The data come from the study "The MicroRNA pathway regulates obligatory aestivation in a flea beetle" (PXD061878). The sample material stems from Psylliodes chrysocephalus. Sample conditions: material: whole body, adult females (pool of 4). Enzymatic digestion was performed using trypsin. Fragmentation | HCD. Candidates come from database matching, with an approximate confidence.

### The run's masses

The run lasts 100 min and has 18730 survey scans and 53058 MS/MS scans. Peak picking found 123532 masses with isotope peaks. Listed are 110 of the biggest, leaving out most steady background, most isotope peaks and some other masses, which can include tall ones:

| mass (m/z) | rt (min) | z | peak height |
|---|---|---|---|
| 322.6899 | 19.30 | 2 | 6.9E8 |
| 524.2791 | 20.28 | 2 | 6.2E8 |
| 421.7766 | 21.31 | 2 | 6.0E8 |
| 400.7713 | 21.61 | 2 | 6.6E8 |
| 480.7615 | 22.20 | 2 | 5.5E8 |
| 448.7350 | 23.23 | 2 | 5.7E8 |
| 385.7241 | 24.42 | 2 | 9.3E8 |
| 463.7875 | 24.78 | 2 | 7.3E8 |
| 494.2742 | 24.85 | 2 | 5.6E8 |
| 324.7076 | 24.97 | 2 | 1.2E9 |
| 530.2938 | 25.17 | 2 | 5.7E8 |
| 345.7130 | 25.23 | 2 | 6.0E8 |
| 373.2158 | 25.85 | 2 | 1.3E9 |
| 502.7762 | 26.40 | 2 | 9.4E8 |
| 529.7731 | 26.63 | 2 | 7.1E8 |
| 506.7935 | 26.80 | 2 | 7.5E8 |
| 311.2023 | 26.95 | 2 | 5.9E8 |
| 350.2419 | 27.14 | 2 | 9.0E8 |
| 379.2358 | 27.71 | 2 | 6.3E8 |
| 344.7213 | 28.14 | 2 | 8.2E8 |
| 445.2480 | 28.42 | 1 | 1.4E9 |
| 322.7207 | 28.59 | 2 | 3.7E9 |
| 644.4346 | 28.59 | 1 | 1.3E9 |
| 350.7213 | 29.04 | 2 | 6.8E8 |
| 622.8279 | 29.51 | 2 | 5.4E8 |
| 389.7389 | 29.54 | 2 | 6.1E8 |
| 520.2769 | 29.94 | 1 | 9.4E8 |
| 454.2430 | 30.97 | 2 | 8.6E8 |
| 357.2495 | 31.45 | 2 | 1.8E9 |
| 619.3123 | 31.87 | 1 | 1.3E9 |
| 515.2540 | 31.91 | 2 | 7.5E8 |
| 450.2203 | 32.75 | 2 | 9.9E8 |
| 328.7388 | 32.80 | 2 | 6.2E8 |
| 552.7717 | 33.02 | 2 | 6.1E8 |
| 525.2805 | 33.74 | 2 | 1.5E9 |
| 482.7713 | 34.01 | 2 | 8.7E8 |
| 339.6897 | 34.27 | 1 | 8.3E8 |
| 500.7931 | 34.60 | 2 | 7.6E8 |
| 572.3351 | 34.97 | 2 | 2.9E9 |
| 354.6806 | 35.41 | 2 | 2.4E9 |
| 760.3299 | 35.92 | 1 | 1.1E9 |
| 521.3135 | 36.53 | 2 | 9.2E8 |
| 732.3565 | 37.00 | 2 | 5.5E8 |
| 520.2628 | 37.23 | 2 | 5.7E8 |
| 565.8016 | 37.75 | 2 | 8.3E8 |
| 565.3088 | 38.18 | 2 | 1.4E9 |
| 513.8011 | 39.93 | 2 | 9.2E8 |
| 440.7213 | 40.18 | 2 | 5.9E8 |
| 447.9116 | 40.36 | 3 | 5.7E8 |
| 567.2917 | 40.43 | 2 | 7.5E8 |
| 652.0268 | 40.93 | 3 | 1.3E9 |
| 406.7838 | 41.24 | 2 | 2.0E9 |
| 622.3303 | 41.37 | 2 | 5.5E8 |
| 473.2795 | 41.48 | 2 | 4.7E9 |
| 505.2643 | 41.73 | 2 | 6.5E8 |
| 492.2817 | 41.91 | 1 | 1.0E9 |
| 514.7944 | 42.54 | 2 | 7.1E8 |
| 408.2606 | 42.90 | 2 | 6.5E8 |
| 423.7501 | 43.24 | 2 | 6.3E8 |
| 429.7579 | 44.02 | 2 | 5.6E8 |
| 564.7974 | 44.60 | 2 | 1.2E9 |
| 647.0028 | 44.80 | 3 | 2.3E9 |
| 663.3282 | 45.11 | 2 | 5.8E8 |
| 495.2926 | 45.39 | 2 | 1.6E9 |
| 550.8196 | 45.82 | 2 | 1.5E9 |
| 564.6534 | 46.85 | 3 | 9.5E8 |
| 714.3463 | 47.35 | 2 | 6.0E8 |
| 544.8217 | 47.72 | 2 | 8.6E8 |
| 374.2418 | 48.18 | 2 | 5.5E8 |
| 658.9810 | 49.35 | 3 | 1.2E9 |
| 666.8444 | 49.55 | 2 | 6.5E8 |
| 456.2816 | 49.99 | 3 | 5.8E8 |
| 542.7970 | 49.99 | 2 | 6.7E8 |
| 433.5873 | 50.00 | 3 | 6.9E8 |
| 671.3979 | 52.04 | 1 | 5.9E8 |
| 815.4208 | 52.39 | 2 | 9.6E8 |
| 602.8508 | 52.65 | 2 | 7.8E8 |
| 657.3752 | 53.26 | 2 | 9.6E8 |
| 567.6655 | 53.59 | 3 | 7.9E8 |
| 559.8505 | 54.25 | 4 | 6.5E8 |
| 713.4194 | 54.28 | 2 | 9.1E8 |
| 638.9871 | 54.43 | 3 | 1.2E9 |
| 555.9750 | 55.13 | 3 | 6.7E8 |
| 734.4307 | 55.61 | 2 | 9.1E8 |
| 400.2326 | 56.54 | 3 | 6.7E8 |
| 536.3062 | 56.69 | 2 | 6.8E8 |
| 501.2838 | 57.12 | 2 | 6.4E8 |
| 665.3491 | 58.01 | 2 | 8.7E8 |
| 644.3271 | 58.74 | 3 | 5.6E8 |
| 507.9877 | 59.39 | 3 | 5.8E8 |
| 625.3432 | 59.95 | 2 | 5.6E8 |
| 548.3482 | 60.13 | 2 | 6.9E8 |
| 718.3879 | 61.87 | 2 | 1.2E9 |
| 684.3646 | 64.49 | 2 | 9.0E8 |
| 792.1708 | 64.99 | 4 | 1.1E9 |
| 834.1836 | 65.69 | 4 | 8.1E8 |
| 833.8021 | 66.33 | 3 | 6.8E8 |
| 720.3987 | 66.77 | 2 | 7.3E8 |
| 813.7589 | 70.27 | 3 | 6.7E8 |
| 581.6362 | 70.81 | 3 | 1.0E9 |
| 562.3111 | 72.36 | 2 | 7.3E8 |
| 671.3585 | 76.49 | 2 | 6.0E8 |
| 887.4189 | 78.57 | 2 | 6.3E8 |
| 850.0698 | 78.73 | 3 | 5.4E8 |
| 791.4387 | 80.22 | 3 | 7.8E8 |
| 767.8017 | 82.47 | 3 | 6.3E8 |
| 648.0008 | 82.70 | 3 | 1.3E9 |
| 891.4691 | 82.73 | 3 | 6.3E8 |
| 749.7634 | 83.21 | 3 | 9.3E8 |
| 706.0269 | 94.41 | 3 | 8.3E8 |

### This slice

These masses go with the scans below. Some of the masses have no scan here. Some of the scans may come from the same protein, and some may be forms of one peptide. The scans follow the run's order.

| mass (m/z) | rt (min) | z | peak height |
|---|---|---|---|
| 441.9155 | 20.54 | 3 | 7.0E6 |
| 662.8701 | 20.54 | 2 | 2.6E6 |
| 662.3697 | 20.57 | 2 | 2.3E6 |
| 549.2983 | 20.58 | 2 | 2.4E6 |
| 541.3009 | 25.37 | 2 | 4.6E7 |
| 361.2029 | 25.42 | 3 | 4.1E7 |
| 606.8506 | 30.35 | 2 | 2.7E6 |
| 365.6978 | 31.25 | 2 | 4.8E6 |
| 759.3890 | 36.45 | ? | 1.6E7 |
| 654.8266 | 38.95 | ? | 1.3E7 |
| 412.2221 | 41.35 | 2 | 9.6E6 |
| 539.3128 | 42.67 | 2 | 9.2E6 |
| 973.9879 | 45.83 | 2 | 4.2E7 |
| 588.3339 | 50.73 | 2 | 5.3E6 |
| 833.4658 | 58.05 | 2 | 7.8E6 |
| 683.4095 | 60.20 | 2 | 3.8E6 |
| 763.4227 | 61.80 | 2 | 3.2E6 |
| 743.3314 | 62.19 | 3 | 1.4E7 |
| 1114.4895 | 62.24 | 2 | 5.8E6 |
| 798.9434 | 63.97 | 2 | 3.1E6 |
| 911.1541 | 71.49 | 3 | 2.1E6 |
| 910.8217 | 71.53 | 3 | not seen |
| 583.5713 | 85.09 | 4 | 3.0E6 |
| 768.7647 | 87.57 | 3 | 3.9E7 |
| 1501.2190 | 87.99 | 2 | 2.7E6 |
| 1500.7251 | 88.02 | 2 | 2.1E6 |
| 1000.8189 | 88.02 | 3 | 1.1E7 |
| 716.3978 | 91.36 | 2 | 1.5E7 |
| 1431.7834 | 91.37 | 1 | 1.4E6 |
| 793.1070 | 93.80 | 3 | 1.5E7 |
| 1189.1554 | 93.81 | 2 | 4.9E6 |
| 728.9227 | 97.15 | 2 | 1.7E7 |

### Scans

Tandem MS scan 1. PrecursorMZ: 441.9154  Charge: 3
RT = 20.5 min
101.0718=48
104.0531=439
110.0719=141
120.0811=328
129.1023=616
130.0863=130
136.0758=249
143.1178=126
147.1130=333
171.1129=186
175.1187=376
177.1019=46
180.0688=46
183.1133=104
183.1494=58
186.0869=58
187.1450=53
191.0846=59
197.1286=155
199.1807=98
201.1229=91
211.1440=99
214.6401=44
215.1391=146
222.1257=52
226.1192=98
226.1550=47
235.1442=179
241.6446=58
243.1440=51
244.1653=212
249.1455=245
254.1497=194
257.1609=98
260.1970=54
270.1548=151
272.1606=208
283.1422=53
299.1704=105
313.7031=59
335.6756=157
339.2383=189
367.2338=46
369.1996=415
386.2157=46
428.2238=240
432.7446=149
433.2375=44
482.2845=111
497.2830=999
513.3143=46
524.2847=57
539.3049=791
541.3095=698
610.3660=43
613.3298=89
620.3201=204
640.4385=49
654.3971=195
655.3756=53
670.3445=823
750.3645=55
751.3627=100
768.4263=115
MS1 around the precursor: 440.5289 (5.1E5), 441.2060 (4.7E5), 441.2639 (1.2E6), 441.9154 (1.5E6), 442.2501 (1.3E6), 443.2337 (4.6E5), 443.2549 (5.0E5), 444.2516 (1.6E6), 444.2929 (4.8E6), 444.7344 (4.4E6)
Peak annotations: 175.12 -> y1, 369.20 -> y3, 482.28 -> y4, 241.64 -> y4^2+, 539.30 -> y5, 270.15 -> y5^2+, 670.34 -> y6, 335.68 -> y6^2+, 243.14 -> b2, 428.22 -> b4, 541.31 -> b5, 654.40 -> b6, 226.12 -> b2-NH3, 283.14 -> b3-NH3, 524.28 -> b5-NH3, 513.31 -> a5, 143.12 -> int GI-CO, 171.11 -> int GI, 186.09 -> int GQ, 299.17 -> int GQL, 101.07 -> imm Q, 104.05 -> imm M, 110.07 -> imm H
Candidate sequences: {"NKGQLIMGIGHR": 0.99}

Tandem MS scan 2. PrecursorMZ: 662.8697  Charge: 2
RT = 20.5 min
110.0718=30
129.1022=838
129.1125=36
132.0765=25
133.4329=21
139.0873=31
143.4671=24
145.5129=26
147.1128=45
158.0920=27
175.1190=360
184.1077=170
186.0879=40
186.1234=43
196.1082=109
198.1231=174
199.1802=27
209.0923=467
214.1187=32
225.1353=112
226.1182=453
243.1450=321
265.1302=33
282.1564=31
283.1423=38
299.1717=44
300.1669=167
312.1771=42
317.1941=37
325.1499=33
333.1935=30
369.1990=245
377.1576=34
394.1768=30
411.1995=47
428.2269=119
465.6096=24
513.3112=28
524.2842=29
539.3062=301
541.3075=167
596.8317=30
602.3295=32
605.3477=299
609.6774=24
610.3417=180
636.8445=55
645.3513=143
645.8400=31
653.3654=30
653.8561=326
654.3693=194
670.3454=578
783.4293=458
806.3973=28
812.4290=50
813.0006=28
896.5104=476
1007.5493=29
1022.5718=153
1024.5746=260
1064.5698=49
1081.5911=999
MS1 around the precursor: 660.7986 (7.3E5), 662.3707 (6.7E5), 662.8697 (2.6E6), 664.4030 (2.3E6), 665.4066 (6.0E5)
Peak annotations: 175.12 -> y1, 312.18 -> y2, 369.20 -> y3, 539.31 -> y5, 670.35 -> y6, 783.43 -> y7, 896.51 -> y8, 1024.57 -> y9, 1081.59 -> y10, 605.35 -> y11^2+, 243.15 -> b2, 300.17 -> b3, 428.23 -> b4, 541.31 -> b5, 158.09 -> y1-NH3, 1007.55 -> y9-NH3, 1064.57 -> y10-NH3, 596.83 -> y11-NH3^2+, 225.14 -> b2-H2O, 226.12 -> b2-NH3, 282.16 -> b3-H2O, 283.14 -> b3-NH3, 411.20 -> b4-NH3, 524.28 -> b5-NH3, 513.31 -> a5, 653.37 -> precursor-H2O^2+, 653.86 -> precursor-NH3^2+, 186.09 -> int GQ, 186.12 -> int KG, 299.17 -> int GQL, 110.07 -> imm H, 129.11 -> imm R
Candidate sequences: {"NKGQLIMGIGHR picked at isotope +1": 0.99}

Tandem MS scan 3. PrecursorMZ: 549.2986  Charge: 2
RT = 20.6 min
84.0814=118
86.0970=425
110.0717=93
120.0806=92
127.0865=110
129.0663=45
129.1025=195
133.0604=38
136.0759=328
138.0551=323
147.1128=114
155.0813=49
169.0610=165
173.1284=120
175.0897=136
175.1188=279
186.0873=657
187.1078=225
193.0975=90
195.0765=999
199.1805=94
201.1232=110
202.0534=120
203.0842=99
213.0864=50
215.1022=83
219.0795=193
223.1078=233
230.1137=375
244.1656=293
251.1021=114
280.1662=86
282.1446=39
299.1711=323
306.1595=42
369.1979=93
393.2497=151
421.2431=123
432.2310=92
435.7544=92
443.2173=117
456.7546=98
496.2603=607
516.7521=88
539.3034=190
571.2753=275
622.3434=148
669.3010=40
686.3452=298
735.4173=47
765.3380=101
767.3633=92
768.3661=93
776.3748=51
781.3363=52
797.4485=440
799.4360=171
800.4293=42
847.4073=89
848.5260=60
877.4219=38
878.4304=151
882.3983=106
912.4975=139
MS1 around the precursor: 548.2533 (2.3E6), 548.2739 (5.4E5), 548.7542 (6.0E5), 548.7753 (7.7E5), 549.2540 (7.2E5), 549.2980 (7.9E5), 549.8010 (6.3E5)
Compared with scan 1, the neutral mass is about 226.14 Da lighter. Shared peaks include scan 1's y1, y3 and y5.
Peak annotations: 175.12 -> y1, 369.20 -> y3, 539.30 -> y5, 686.35 -> y6, 799.44 -> y7, 912.50 -> y8, 456.75 -> y8^2+, 186.09 -> b2, 299.17 -> b3, 622.34 -> y6-CH4SO, 669.30 -> y6-NH3, 169.06 -> b2-NH3, 282.14 -> b3-NH3, 86.10 -> imm L/I, 110.07 -> imm H
Candidate sequences: {"GQLIM(+15.99)GIGHR": 0.99}

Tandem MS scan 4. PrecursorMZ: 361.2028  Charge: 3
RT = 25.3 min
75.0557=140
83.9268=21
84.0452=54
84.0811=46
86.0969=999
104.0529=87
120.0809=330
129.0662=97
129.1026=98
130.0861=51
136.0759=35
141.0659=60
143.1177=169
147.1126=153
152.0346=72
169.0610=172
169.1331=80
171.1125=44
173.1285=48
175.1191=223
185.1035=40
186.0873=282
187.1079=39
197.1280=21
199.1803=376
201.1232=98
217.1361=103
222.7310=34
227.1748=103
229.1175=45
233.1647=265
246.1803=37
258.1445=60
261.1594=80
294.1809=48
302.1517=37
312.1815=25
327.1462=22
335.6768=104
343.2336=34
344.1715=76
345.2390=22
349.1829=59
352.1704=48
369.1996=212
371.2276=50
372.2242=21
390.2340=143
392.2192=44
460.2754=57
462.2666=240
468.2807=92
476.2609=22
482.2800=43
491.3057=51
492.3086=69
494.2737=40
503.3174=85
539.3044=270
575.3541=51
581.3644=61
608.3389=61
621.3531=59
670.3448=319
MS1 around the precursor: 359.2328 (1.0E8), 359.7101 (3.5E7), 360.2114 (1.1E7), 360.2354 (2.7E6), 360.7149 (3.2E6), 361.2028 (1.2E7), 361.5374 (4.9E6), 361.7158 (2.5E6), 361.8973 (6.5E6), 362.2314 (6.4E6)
Relative to scan 3, the neutral mass is about 16.00 Da lighter. The peaks in common include scan 3's b2, y1, y3 and y5. Moved by the same mass: that scan's y6 to 670.34.
Peak annotations: 175.12 -> y1, 312.18 -> y2, 369.20 -> y3, 185.10 -> y3^2+, 482.28 -> y4, 539.30 -> y5, 670.34 -> y6, 335.68 -> y6^2+, 392.22 -> y7^2+, 186.09 -> b2, 352.17 -> y3-NH3, 169.06 -> b2-NH3, 143.12 -> int GI-CO, 171.11 -> int GI, 199.18 -> int LI-CO, 227.17 -> int LI, 302.15 -> int IMG, 84.05 -> imm Q-NH3, 86.10 -> imm L/I, 104.05 -> imm M
Candidate sequences: {"GQLIMGIGHR": 0.99}

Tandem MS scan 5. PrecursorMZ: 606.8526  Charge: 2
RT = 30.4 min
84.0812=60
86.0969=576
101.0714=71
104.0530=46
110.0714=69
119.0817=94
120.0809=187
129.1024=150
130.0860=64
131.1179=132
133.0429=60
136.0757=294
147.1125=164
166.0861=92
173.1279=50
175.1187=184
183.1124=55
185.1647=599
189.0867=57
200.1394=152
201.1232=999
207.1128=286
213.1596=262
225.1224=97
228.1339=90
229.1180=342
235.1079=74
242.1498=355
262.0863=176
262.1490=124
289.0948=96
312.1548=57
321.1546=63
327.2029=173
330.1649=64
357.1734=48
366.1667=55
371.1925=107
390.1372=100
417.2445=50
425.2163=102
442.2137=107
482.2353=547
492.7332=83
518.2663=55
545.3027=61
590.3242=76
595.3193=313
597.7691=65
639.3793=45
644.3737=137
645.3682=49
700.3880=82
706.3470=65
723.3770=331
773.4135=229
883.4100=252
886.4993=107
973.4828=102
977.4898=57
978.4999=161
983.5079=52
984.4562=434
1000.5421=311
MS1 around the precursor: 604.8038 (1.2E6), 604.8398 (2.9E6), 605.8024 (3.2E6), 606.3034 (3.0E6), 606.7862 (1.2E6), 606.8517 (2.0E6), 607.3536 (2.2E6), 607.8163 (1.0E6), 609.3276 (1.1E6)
Peak annotations: 147.11 -> y1, 417.24 -> y4, 545.30 -> y5, 644.37 -> y6, 773.41 -> y7, 886.50 -> y8, 1000.54 -> y9, 213.16 -> b2, 327.20 -> b3, 129.10 -> y1-H2O, 130.09 -> y1-NH3, 983.51 -> y9-NH3, 185.16 -> a2, 84.08 -> imm K-NH3, 86.10 -> imm L/I, 101.07 -> imm Q
Candidate sequences: {"LVNLEVQNGVK": 0.99}
Probably co-isolated: DITC(+57.02)QIGYSR, 2+, precursor 606.79. Ions: 175.12 -> y1, 229.12 -> b2, 262.15 -> y2, 330.16 -> b3, 425.22 -> y3, 482.24 -> y4, 595.32 -> y5, 723.38 -> y6, 883.41 -> y7, 984.46 -> y8

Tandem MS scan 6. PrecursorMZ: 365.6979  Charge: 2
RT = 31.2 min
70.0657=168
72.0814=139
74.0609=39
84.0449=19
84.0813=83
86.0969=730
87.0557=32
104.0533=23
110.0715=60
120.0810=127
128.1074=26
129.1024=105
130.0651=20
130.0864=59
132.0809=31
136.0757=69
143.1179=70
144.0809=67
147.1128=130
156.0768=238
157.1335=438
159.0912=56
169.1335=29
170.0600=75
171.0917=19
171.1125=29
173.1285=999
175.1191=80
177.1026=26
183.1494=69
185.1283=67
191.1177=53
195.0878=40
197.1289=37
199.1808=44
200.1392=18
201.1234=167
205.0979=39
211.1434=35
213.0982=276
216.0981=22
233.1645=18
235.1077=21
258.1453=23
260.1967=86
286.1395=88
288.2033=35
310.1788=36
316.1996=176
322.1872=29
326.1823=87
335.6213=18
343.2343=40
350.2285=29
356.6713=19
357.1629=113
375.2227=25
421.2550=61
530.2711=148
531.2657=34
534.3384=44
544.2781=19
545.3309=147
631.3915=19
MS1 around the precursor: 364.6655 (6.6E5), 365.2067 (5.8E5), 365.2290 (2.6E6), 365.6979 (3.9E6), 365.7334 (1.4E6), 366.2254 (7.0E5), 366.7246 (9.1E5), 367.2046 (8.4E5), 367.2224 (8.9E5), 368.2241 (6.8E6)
Peak annotations: 156.08 -> y1, 213.10 -> y2, 326.18 -> y3, 530.27 -> y5, 201.12 -> b2, 258.15 -> b3, 195.09 -> y2-H2O, 173.13 -> a2, 143.12 -> int IG-CO, 171.11 -> int IG, 177.10 -> int GF-CO, 205.10 -> int GF, 86.10 -> imm L/I, 110.07 -> imm H, 120.08 -> imm F
Candidate sequences: {"SIGFIGH": 0.98}

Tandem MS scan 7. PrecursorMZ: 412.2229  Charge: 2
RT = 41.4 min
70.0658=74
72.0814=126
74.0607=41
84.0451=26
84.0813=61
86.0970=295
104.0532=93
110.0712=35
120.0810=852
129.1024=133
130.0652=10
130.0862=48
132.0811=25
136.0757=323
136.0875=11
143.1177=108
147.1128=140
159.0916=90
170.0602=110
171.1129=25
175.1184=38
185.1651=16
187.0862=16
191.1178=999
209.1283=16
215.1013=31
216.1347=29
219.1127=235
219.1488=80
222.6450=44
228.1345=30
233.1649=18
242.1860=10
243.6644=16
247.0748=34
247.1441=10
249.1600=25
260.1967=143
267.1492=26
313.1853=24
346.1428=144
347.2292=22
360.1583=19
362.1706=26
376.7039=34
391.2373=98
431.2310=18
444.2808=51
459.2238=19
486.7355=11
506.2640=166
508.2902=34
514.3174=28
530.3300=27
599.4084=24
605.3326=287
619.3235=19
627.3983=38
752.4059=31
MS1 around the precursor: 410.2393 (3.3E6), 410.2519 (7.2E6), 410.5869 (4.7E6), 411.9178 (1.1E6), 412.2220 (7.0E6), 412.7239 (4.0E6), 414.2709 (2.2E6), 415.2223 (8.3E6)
Peak annotations: 147.11 -> y1, 260.20 -> y2, 391.24 -> y3, 506.26 -> y4, 605.33 -> y5, 752.41 -> y6, 376.70 -> y6^2+, 219.11 -> b2, 129.10 -> y1-H2O, 130.09 -> y1-NH3, 242.19 -> y2-H2O, 191.12 -> a2, 215.10 -> int VD, 219.15 -> int FV-CO, 247.07 -> int DM, 247.14 -> int FV, 346.14 -> int VDM, 360.16 -> int DML, 362.17 -> int FVD, 459.22 -> int VDML, 72.08 -> imm V, 84.08 -> imm K-NH3, 86.10 -> imm L/I, 104.05 -> imm M, 120.08 -> imm F
Candidate sequences: {"AFVDMLK": 0.99}

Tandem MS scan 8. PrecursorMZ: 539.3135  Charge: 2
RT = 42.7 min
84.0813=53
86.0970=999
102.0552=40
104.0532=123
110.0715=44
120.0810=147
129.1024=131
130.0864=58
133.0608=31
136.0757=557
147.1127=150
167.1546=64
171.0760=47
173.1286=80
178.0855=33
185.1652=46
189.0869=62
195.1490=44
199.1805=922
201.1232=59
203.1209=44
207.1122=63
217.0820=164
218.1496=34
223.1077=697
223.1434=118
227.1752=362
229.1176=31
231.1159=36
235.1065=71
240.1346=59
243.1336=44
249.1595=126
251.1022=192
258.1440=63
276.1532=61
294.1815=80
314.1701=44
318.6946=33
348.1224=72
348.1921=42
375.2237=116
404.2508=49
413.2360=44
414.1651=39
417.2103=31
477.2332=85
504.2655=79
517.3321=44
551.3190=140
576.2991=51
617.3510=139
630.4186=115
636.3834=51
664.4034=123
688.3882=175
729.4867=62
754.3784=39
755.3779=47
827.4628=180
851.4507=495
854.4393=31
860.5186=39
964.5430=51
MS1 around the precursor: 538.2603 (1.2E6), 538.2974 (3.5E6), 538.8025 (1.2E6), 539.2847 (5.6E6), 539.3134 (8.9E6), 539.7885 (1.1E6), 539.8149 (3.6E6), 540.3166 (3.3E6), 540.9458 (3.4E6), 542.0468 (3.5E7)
Peak annotations: 147.11 -> y1, 276.15 -> y2, 375.22 -> y3, 504.27 -> y4, 617.35 -> y5, 688.39 -> y6, 851.45 -> y7, 964.54 -> y8, 227.18 -> b2, 129.10 -> y1-H2O, 130.09 -> y1-NH3, 258.14 -> y2-H2O, 199.18 -> a2, 201.12 -> int EV-CO, 207.11 -> int YA-CO, 229.12 -> int EV, 235.11 -> int YA, 243.13 -> int LE, 314.17 -> int ALE, 348.19 -> int LYA, 413.24 -> int ALEV, 477.23 -> int YALE, 84.08 -> imm K-NH3, 86.10 -> imm L/I, 102.06 -> imm E, 136.08 -> imm Y
Candidate sequences: {"LLYALEVEK": 0.99}

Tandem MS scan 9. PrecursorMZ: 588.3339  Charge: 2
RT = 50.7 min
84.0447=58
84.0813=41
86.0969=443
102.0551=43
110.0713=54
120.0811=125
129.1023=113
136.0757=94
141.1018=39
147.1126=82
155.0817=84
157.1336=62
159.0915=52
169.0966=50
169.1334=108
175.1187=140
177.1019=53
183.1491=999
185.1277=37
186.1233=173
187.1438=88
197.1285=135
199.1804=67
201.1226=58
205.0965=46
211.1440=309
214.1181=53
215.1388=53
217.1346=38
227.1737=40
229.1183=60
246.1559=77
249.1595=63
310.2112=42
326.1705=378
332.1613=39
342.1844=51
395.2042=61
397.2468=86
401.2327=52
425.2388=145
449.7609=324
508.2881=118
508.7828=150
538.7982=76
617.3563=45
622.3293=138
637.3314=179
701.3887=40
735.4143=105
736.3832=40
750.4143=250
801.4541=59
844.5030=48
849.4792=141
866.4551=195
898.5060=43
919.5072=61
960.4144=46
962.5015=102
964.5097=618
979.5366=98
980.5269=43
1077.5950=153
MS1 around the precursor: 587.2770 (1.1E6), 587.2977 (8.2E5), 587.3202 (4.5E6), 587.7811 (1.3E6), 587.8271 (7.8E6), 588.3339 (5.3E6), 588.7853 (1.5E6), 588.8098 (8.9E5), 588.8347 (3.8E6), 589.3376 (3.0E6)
Peak annotations: 175.12 -> y1, 622.33 -> y5, 735.41 -> y6, 866.46 -> y7, 979.54 -> y8, 538.80 -> y9^2+, 197.13 -> b2, 310.21 -> b3, 169.13 -> a2, 342.18 -> int PIM, 86.10 -> imm L/I, 136.08 -> imm Y
Candidate sequences: {"VPIMLGYNIR": 0.95}

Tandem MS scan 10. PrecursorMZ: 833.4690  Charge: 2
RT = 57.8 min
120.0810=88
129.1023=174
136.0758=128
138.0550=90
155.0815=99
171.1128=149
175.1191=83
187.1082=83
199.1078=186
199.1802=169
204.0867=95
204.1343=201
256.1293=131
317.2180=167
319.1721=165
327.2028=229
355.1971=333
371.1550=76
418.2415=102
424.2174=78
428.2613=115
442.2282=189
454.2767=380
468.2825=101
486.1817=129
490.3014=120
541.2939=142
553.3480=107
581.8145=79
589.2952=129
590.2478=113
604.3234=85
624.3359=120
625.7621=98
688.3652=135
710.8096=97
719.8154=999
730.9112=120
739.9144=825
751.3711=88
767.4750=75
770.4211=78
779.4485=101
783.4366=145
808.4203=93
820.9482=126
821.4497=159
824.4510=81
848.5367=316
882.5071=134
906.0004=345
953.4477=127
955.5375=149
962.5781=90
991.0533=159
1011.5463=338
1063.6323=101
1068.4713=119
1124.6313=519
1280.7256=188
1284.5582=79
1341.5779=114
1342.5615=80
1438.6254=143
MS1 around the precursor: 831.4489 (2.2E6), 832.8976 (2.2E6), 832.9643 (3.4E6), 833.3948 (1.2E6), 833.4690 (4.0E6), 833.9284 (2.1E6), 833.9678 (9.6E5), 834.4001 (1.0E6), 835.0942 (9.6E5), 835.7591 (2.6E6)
Peak annotations: 783.44 -> y6, 882.51 -> y7, 739.91 -> y12^2+, 129.10 -> y1-H2O, 730.91 -> y12-H2O^2+, 962.58 -> b9-H2O, 120.08 -> imm F, 136.08 -> imm Y
Candidate sequences: {"KGPLEEKVVQYFVK picked at isotope +2": 0.45, "other": 0.55}

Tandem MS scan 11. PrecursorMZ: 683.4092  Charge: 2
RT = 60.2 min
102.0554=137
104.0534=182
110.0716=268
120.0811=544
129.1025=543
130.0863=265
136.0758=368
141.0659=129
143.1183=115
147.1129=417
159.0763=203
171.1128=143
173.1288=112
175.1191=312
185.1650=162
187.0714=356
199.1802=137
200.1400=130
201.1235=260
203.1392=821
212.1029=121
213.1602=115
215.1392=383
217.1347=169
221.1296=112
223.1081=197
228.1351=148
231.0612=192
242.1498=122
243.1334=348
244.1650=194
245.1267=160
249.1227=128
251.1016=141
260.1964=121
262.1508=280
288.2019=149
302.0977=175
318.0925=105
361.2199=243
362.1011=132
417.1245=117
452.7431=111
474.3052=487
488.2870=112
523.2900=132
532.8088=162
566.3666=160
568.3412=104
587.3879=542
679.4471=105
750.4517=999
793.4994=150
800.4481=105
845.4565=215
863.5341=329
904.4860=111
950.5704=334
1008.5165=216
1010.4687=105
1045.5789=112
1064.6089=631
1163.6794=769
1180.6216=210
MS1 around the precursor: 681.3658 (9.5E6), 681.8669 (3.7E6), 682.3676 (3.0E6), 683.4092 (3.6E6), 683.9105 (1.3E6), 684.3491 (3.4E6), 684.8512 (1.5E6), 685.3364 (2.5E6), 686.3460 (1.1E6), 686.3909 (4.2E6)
Peak annotations: 203.14 -> y2, 800.45 -> y8, 566.37 -> b5, 679.45 -> b6, 793.50 -> b7, 1064.61 -> b10, 532.81 -> b10^2+, 1163.68 -> b11
Candidate sequences: {"KPNLILNVDGVIA": 0.75, "other": 0.25}

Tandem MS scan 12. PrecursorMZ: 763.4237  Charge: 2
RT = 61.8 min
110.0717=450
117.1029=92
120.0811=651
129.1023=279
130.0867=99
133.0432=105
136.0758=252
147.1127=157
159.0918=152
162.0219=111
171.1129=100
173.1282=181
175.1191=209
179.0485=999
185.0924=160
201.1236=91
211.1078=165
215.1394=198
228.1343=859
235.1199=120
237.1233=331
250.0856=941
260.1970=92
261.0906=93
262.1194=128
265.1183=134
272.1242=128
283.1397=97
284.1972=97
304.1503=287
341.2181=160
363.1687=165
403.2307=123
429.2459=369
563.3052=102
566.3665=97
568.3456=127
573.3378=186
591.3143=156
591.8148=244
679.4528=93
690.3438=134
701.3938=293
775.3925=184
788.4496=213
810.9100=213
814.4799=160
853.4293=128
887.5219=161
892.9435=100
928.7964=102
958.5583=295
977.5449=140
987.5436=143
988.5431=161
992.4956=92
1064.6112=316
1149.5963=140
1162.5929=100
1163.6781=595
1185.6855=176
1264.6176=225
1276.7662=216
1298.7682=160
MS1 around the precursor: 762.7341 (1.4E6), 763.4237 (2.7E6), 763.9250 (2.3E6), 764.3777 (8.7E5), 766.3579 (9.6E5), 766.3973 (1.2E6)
Peak annotations: 179.05 -> y1, 250.09 -> y2, 363.17 -> y3, 566.37 -> b5, 679.45 -> b6, 1064.61 -> b10, 1163.68 -> b11, 1276.77 -> b12, 573.34 -> b11-H2O^2+, 272.12 -> int VDG, 284.20 -> int VIA, 341.22 -> int NLI, 133.04 -> imm C(cam)
Candidate sequences: {"KPNLILNVDGVIAC(+57.02)": 0.90}

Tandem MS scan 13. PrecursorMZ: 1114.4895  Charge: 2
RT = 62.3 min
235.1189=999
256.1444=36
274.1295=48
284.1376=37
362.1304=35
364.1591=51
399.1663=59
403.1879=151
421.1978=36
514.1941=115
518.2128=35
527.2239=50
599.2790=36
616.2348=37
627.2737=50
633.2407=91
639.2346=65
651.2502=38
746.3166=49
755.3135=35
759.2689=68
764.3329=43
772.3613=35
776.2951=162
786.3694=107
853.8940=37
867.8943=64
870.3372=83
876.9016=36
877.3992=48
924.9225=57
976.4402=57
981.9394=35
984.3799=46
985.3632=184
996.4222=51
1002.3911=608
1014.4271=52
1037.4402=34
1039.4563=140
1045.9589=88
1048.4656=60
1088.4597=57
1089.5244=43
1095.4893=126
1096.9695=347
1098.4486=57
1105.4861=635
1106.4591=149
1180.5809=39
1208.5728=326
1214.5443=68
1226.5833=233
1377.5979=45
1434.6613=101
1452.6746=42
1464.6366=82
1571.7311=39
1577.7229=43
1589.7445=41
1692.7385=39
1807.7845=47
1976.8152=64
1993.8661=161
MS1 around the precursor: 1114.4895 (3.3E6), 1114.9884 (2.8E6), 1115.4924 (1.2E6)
Peak annotations: 362.13 -> y3, 639.23 -> y5, 776.30 -> y6, 1002.39 -> y8, 1214.54 -> y10, 1377.60 -> y11, 1464.64 -> y12, 1577.72 -> y13, 1692.74 -> y14, 1807.78 -> y15, 1993.87 -> y16, 1045.96 -> y17^2+, 235.12 -> b2, 421.20 -> b3, 651.25 -> b5, 764.33 -> b6, 1014.43 -> b8, 1226.58 -> b10, 1452.67 -> b12, 1589.74 -> b13, 876.90 -> b14^2+, 1048.47 -> b17^2+, 759.27 -> y6-NH3, 984.38 -> y8-H2O, 985.36 -> y8-NH3, 1098.45 -> y9-NH3, 1976.82 -> y16-NH3, 1037.44 -> y17-NH3^2+, 403.19 -> b3-H2O, 518.21 -> b4-H2O, 633.24 -> b5-H2O, 746.32 -> b6-H2O, 996.42 -> b8-H2O, 1095.49 -> b9-H2O, 1208.57 -> b10-H2O, 1434.66 -> b12-H2O, 1571.73 -> b13-H2O, 786.37 -> b13-H2O^2+, 867.89 -> b14-H2O^2+, 924.92 -> b15-H2O^2+, 981.94 -> b16-H2O^2+, 1039.46 -> b17-H2O^2+, 1105.49 -> precursor-H2O^2+, 256.14 -> int PW-CO, 284.14 -> int PW, 364.16 -> int PEH, 399.17 -> int PWD, 514.19 -> int PWDD, 527.22 -> int PEHY, 627.27 -> int PWDDI, 755.31 -> int PEHYNN, 877.40 -> b14^2+ 13C
Candidate sequences: {"HPWDDISYVLPEHYNNDN": 0.99}

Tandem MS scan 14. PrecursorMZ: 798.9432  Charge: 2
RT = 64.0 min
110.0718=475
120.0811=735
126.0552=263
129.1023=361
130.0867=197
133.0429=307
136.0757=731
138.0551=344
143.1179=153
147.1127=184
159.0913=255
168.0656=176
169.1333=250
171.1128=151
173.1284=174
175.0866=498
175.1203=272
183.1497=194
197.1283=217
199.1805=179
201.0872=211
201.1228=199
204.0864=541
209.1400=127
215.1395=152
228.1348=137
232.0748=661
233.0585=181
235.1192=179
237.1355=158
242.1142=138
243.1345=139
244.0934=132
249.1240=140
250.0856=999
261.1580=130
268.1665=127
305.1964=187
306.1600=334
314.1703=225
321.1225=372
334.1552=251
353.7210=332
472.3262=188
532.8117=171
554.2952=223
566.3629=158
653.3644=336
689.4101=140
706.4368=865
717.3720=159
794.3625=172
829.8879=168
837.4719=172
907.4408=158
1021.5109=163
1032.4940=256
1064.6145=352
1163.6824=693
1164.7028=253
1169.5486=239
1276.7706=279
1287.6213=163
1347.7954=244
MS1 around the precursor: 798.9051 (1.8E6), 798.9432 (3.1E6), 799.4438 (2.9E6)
Compared with scan 12, this peptide measures about 71.04 Da heavier. Recurring here: that scan's b5, b10, b11 and b12. Shifted by that mass: that scan's y1 to 250.09 (y2 here), y2 to 321.12 (y3 here).
Peak annotations: 250.09 -> y2, 321.12 -> y3, 566.36 -> b5, 1064.61 -> b10, 532.81 -> b10^2+, 1163.68 -> b11, 1276.77 -> b12, 1347.80 -> b13, 232.07 -> y2-H2O, 133.04 -> imm C(cam)
Candidate sequences: {"KPNLILNVDGVIAC(+57.02)A": 0.85, "other": 0.15}

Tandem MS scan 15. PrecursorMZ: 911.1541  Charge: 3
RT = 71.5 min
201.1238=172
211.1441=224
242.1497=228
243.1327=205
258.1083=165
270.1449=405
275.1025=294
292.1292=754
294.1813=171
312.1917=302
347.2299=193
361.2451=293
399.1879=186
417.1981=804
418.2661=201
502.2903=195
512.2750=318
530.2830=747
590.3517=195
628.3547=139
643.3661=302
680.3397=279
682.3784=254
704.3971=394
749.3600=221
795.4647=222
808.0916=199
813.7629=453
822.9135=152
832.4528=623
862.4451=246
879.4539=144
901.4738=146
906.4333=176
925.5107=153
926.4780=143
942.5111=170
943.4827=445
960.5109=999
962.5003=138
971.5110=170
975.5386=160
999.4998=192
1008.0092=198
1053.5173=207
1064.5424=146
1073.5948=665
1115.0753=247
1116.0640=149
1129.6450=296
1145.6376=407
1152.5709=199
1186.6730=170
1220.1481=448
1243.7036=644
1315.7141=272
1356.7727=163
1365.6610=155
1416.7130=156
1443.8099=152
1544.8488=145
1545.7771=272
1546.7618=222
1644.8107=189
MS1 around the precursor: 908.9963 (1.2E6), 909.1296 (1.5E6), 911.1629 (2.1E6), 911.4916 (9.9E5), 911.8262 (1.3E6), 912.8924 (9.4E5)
Peak annotations: 361.25 -> y3, 590.35 -> y5, 704.40 -> y6, 832.45 -> y7, 960.51 -> y8, 1073.59 -> y9, 1186.67 -> y10, 1243.70 -> y11, 1356.77 -> y12, 1443.81 -> y13, 417.20 -> b4, 530.28 -> b5, 643.37 -> b6, 943.48 -> y8-NH3, 971.51 -> y18-H2O^2+, 270.14 -> b3-H2O, 399.19 -> b4-H2O, 512.28 -> b5-H2O, 502.29 -> a5, 201.12 -> int SI, 242.15 -> int IQ, 243.13 -> int IE, 258.11 -> int QE
Candidate sequences: {"SSIEIIQEGTQTSLGLIQQNTQTIK picked at isotope +1": 0.90}

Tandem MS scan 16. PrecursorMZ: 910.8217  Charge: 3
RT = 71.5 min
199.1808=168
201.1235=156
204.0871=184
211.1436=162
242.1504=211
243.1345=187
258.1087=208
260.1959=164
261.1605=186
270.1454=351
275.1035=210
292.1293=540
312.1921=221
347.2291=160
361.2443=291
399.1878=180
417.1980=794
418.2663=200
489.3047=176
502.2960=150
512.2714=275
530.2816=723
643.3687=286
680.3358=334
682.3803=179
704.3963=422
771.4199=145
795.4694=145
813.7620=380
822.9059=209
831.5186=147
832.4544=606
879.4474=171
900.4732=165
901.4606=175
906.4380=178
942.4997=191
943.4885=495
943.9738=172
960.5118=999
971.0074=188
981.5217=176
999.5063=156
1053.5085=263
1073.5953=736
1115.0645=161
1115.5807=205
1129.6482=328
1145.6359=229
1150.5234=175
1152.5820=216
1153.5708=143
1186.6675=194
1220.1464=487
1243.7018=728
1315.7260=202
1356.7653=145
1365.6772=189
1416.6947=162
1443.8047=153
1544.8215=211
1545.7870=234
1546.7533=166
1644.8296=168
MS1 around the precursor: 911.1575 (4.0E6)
Peak annotations: 260.20 -> y2, 361.24 -> y3, 489.30 -> y4, 704.40 -> y6, 832.45 -> y7, 960.51 -> y8, 1073.60 -> y9, 1186.67 -> y10, 1243.70 -> y11, 1356.77 -> y12, 1443.80 -> y13, 417.20 -> b4, 530.28 -> b5, 643.37 -> b6, 771.42 -> b7, 900.47 -> b8, 942.50 -> y8-H2O, 943.49 -> y8-NH3, 270.15 -> b3-H2O, 399.19 -> b4-H2O, 512.27 -> b5-H2O, 201.12 -> int SI, 242.15 -> int IQ, 243.13 -> int IE, 258.11 -> int QE
Candidate sequences: {"SSIEIIQEGTQTSLGLIQQNTQTIK": 0.99}

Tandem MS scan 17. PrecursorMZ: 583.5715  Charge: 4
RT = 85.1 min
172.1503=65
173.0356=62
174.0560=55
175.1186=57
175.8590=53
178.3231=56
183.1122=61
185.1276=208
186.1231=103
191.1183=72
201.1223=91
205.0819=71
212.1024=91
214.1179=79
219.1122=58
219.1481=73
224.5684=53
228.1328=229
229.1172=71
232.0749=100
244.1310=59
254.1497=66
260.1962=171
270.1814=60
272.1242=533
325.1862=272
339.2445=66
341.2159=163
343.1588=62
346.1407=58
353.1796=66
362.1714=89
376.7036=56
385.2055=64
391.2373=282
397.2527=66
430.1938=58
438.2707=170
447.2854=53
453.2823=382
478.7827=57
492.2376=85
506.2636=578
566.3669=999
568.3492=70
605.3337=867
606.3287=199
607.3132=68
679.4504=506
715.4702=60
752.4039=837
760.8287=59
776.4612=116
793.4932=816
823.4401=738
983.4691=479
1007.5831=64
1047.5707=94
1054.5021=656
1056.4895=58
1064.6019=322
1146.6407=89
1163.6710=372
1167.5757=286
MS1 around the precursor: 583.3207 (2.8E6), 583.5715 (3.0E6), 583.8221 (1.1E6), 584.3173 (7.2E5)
Peak annotations: 260.20 -> y2, 391.24 -> y3, 506.26 -> y4, 605.33 -> y5, 752.40 -> y6, 376.70 -> y6^2+, 823.44 -> y7, 983.47 -> y8, 492.24 -> y8^2+, 1054.50 -> y9, 453.28 -> b4, 566.37 -> b5, 679.45 -> b6, 793.49 -> b7, 397.25 -> b7^2+, 1007.58 -> b9, 1064.60 -> b10, 1163.67 -> b11, 776.46 -> b7-NH3, 438.27 -> b8-NH3^2+, 1146.64 -> b11-NH3, 185.13 -> int IA, 186.12 -> int NV-CO, 191.12 -> int AF-CO, 212.10 -> int PN, 214.12 -> int NV, 219.11 -> int AF, 228.13 -> int NL, 232.07 -> int AC(+57.02), 270.18 -> int GVI, 272.12 -> int VDG, 325.19 -> int PNL, 341.22 -> int NLI, 346.14 -> int VDM, 362.17 -> int FVD, 385.21 -> int DGVI
Candidate sequences: {"KPNLILNVDGVIAC(+57.02)AFVDMLK picked at isotope +1": 0.99}

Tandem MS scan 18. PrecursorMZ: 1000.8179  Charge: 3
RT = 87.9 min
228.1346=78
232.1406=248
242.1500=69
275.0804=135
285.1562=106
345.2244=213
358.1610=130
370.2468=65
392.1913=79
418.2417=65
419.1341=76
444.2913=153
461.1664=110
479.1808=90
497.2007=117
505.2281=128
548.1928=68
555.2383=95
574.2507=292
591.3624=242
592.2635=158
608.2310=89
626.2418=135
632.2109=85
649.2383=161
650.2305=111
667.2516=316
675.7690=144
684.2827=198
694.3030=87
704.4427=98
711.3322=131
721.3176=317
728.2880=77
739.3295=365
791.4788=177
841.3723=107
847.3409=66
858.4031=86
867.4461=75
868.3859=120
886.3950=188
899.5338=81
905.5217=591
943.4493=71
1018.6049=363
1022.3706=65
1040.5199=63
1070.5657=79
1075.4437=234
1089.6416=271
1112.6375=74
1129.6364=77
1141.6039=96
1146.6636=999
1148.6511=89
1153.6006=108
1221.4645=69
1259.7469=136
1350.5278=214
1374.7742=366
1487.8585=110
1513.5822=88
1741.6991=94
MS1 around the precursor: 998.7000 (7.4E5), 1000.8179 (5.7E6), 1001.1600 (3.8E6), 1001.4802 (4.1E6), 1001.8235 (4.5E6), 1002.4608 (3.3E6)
Peak annotations: 232.14 -> y2, 345.22 -> y3, 444.29 -> y4, 591.36 -> y5, 704.44 -> y6, 791.48 -> y7, 905.52 -> y8, 1018.60 -> y9, 1089.64 -> y10, 1146.66 -> y11, 1259.75 -> y12, 1374.77 -> y13, 1487.86 -> y14, 275.08 -> b2, 419.13 -> b4, 667.25 -> b6, 1350.53 -> b12, 1513.58 -> b13, 1741.70 -> b15, 1129.64 -> y11-NH3, 548.19 -> b5-H2O, 649.24 -> b6-H2O, 650.23 -> b6-NH3, 228.13 -> int IN, 242.15 -> int IGA, 555.24 -> int PEEAQ, 684.28 -> int PEEAQE
Candidate sequences: {"NC(+57.02)GSFTPEEAQEYIDIGAINSLFVLGR": 0.99}

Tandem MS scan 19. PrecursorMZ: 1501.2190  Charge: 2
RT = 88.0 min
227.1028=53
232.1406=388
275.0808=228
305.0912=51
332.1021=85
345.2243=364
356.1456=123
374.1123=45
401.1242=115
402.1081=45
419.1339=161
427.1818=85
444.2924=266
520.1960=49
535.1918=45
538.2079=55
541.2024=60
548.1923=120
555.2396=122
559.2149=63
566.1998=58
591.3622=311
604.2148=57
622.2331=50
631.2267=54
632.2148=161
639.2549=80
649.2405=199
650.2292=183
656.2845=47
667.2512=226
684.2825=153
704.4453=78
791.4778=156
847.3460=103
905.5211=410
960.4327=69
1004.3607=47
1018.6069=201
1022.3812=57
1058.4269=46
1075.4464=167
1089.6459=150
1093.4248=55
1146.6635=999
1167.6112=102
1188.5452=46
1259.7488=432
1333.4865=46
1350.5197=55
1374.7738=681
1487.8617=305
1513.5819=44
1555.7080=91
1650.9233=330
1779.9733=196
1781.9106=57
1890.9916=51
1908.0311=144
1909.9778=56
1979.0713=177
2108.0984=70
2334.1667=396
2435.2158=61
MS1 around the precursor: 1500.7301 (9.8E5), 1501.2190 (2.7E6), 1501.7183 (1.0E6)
Peak annotations: 232.14 -> y2, 345.22 -> y3, 444.29 -> y4, 591.36 -> y5, 704.45 -> y6, 791.48 -> y7, 905.52 -> y8, 1018.61 -> y9, 1089.65 -> y10, 1146.66 -> y11, 1259.75 -> y12, 1374.77 -> y13, 1487.86 -> y14, 1650.92 -> y15, 1779.97 -> y16, 1908.03 -> y17, 1979.07 -> y18, 2108.10 -> y19, 1167.61 -> y21^2+, 275.08 -> b2, 332.10 -> b3, 419.13 -> b4, 566.20 -> b5, 667.25 -> b6, 1022.38 -> b9, 1093.42 -> b10, 1350.52 -> b12, 1513.58 -> b13, 1890.99 -> y17-NH3, 401.12 -> b4-H2O, 402.11 -> b4-NH3, 548.19 -> b5-H2O, 649.24 -> b6-H2O, 650.23 -> b6-NH3, 538.21 -> a5, 639.25 -> a6, 227.10 -> int PE, 305.09 -> int C(+57.02)GS, 356.15 -> int PEE, 427.18 -> int PEEA, 555.24 -> int PEEAQ, 684.28 -> int PEEAQE
Candidate sequences: {"NC(+57.02)GSFTPEEAQEYIDIGAINSLFVLGR picked at isotope +1": 0.99}

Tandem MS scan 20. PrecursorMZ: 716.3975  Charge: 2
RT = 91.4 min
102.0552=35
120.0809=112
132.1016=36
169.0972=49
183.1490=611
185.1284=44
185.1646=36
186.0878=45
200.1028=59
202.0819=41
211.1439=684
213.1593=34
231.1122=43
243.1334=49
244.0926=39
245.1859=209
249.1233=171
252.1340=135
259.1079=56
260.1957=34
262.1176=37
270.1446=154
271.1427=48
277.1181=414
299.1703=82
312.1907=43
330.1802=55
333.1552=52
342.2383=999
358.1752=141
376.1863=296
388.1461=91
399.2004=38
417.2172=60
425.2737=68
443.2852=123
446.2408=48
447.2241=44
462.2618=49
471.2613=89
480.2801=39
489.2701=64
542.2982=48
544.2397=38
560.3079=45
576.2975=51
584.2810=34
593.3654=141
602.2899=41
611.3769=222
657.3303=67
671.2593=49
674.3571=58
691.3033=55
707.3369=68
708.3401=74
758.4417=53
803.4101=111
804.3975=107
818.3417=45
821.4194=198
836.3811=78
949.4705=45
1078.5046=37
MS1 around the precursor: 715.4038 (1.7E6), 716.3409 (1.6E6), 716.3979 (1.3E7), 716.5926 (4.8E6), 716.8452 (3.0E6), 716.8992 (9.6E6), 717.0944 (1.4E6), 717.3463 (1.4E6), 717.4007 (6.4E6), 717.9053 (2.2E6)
Peak annotations: 132.10 -> y1, 245.19 -> y2, 342.24 -> y3, 443.29 -> y4, 611.38 -> y6, 758.44 -> y7, 277.12 -> b2, 376.19 -> b3, 489.27 -> b4, 560.31 -> b5, 674.36 -> b6, 821.42 -> b7, 425.27 -> y4-H2O, 593.37 -> y6-H2O, 259.11 -> b2-H2O, 358.18 -> b3-H2O, 471.26 -> b4-H2O, 542.30 -> b5-H2O, 657.33 -> b6-NH3, 803.41 -> b7-H2O, 804.40 -> b7-NH3, 102.06 -> a1, 249.12 -> a2, 169.10 -> int PA, 183.15 -> int PL-CO, 185.13 -> int IA, 185.16 -> int VI-CO, 186.09 -> int AN, 211.14 -> int PL, 213.16 -> int VI, 252.13 -> int PAT-H2O, 262.12 -> int NF, 270.14 -> int PAT, 299.17 -> int IAN, 312.19 -> int TPL, 333.16 -> int ANF, 446.24 -> int IANF, 480.28 -> int PATPL, 120.08 -> imm F
Candidate sequences: {"EFVIANFPATPLL": 0.99}

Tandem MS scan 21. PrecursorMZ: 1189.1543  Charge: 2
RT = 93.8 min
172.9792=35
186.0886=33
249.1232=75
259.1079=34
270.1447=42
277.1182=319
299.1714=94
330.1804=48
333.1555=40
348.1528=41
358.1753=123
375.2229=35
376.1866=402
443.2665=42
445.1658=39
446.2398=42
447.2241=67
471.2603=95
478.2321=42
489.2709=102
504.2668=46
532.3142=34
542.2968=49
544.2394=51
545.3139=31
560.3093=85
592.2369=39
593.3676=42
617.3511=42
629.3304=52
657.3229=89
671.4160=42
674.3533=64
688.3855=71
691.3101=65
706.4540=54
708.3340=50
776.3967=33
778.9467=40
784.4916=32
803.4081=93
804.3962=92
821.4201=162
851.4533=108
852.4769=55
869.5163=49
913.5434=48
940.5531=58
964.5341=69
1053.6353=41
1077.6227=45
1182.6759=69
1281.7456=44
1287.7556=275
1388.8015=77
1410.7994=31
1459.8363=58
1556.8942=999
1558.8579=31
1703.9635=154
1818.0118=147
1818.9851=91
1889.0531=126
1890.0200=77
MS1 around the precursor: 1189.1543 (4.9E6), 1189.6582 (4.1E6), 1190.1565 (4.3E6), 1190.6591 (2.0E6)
Compared with scan 20, the neutral mass is about 945.51 Da heavier. Recurring here: scan 20's b2, b3, b4, b5, b6 and b7. Moved by the same mass: scan 20's y1 to 1077.62 (y9 here), y3 to 1287.76 (y11 here), y4 to 1388.80 (y12 here), y6 to 1556.89 (y14 here), y7 to 1703.96 (y15 here).
Peak annotations: 375.22 -> y3, 504.27 -> y4, 617.35 -> y5, 688.39 -> y6, 851.45 -> y7, 964.53 -> y8, 1077.62 -> y9, 1287.76 -> y11, 1388.80 -> y12, 1459.84 -> y13, 1556.89 -> y14, 778.95 -> y14^2+, 1703.96 -> y15, 852.48 -> y15^2+, 1818.01 -> y16, 1889.05 -> y17, 277.12 -> b2, 376.19 -> b3, 489.27 -> b4, 560.31 -> b5, 674.35 -> b6, 821.42 -> b7, 259.11 -> b2-H2O, 358.18 -> b3-H2O, 471.26 -> b4-H2O, 542.30 -> b5-H2O, 657.32 -> b6-NH3, 803.41 -> b7-H2O, 804.40 -> b7-NH3, 249.12 -> a2, 532.31 -> a5, 186.09 -> int AN, 270.14 -> int PAT, 299.17 -> int IAN, 333.16 -> int ANF, 446.24 -> int IANF, 593.37 -> int PATPLL, 671.42 -> int PLLLYA
Candidate sequences: {"EFVIANFPATPLLLYALEVEK": 0.99}

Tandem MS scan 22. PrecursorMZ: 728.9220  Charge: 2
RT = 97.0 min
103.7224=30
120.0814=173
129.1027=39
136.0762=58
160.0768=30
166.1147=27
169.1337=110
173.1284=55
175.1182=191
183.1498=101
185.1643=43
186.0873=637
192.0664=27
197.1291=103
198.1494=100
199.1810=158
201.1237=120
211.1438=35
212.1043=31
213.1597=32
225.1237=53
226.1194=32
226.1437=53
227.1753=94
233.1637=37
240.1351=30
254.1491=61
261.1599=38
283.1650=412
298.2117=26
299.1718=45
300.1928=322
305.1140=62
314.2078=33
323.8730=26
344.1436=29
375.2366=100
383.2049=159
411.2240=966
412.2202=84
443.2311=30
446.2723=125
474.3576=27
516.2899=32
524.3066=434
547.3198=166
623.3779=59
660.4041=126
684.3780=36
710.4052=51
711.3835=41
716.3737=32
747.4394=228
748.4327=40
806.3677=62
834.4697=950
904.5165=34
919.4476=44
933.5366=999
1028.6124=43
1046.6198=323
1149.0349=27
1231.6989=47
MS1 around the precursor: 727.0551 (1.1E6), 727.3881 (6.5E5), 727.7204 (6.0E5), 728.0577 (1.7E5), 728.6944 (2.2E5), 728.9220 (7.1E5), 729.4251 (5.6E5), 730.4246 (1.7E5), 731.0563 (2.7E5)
Peak annotations: 175.12 -> y1, 375.24 -> y3, 446.27 -> y4, 547.32 -> y5, 660.40 -> y6, 747.44 -> y7, 834.47 -> y8, 933.54 -> y9, 227.18 -> b2, 314.21 -> b3, 524.31 -> b5, 623.38 -> b6, 710.41 -> b7, 199.18 -> a2, 173.13 -> int IS-CO, 201.12 -> int IS, 411.22 -> int ISQ(-17.03)V
Candidate sequences: {"LISQ(-17.03)VVSSITASLR": 0.75, "other": 0.25}

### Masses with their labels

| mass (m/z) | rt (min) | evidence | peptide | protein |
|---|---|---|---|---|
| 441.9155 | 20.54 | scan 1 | NKGQLIMGIGHR | ATP-citrate synthase (A0A9P0CK62) |
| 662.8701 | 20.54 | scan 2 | NKGQLIMGIGHR picked at isotope +1 | ATP-citrate synthase (A0A9P0CK62) |
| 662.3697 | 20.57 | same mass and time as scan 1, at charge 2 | NKGQLIMGIGHR | ATP-citrate synthase (A0A9P0CK62) |
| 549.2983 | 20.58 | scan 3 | GQLIM(+15.99)GIGHR | ATP-citrate synthase (A0A9P0CK62) |
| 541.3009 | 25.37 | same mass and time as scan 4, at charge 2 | GQLIMGIGHR | ATP-citrate synthase (A0A9P0CK62) |
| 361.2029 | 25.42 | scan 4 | GQLIMGIGHR | ATP-citrate synthase (A0A9P0CK62) |
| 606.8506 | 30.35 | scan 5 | LVNLEVQNGVK | tRNA-binding domain-containing protein (A0A9P0D349) |
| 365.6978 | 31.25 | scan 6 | SIGFIGH | ATP-citrate synthase (A0A9P0CK62) |
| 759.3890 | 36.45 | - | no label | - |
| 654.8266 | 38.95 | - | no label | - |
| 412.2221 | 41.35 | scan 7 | AFVDMLK | ATP-citrate synthase (A0A9P0CK62) |
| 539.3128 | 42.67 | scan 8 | LLYALEVEK | ATP-citrate synthase (A0A9P0CK62) |
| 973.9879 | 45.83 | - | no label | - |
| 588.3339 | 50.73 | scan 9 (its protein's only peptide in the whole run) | VPIMLGYNIR | Carboxylesterase type B domain-containing protein (A0A9P0D4T4) (rests on one peptide) |
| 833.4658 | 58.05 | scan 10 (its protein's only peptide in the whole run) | KGPLEEKVVQYFVK picked at isotope +2 (only a guess) | Carboxylesterase type B domain-containing protein (A0A9P0D4T4), if the peptide is right (rests on one peptide) |
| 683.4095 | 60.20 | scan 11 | KPNLILNVDGVIA (uncertain) | ATP-citrate synthase (A0A9P0CK62), if the peptide is right |
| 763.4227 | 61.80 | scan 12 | KPNLILNVDGVIAC(+57.02) | ATP-citrate synthase (A0A9P0CK62) |
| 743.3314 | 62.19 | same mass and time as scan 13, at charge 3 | HPWDDISYVLPEHYNNDN | ATP-citrate synthase (A0A9P0CK62) |
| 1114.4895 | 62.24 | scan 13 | HPWDDISYVLPEHYNNDN | ATP-citrate synthase (A0A9P0CK62) |
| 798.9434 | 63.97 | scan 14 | KPNLILNVDGVIAC(+57.02)A | ATP-citrate synthase (A0A9P0CK62) |
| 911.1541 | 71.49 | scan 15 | SSIEIIQEGTQTSLGLIQQNTQTIK picked at isotope +1 | tRNA-binding domain-containing protein (A0A9P0D349) |
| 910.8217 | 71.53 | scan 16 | SSIEIIQEGTQTSLGLIQQNTQTIK | tRNA-binding domain-containing protein (A0A9P0D349) |
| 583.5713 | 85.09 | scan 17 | KPNLILNVDGVIAC(+57.02)AFVDMLK picked at isotope +1 | ATP-citrate synthase (A0A9P0CK62) |
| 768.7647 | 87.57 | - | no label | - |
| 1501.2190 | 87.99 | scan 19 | NC(+57.02)GSFTPEEAQEYIDIGAINSLFVLGR picked at isotope +1 | ATP-citrate synthase (A0A9P0CK62) |
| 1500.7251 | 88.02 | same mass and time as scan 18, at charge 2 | NC(+57.02)GSFTPEEAQEYIDIGAINSLFVLGR | ATP-citrate synthase (A0A9P0CK62) |
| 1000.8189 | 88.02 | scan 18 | NC(+57.02)GSFTPEEAQEYIDIGAINSLFVLGR | ATP-citrate synthase (A0A9P0CK62) |
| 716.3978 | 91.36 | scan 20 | EFVIANFPATPLL | ATP-citrate synthase (A0A9P0CK62) |
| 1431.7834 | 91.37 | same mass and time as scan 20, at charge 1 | EFVIANFPATPLL | ATP-citrate synthase (A0A9P0CK62) |
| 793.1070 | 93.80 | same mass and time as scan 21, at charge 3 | EFVIANFPATPLLLYALEVEK | ATP-citrate synthase (A0A9P0CK62) |
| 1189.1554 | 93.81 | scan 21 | EFVIANFPATPLLLYALEVEK | ATP-citrate synthase (A0A9P0CK62) |
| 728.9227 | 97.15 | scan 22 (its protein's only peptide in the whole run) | LISQ(-17.03)VVSSITASLR (uncertain) | Tubulin alpha chain (A0A9P0G739), if the peptide is right (rests on one peptide) |

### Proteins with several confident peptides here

- Scans 1, 2, 3, 4, 6, 7, 8, 12, 13, 14, 17, 18, 19, 20 and 21: 12 peptides of ATP-citrate synthase (PSYICH_LOCUS3022, A0A9P0CK62). These scans cover residues 963-974, 990-1010, 1016-1070 and 1084-1101 of its 1101 residues. Scan 11 may belong here too.
- Scans 5, 15 and 16: 2 peptides of tRNA-binding domain-containing protein (PSYICH_LOCUS9906, A0A9P0D349). These scans cover residues 22-46 and 89-99 of its 318 residues.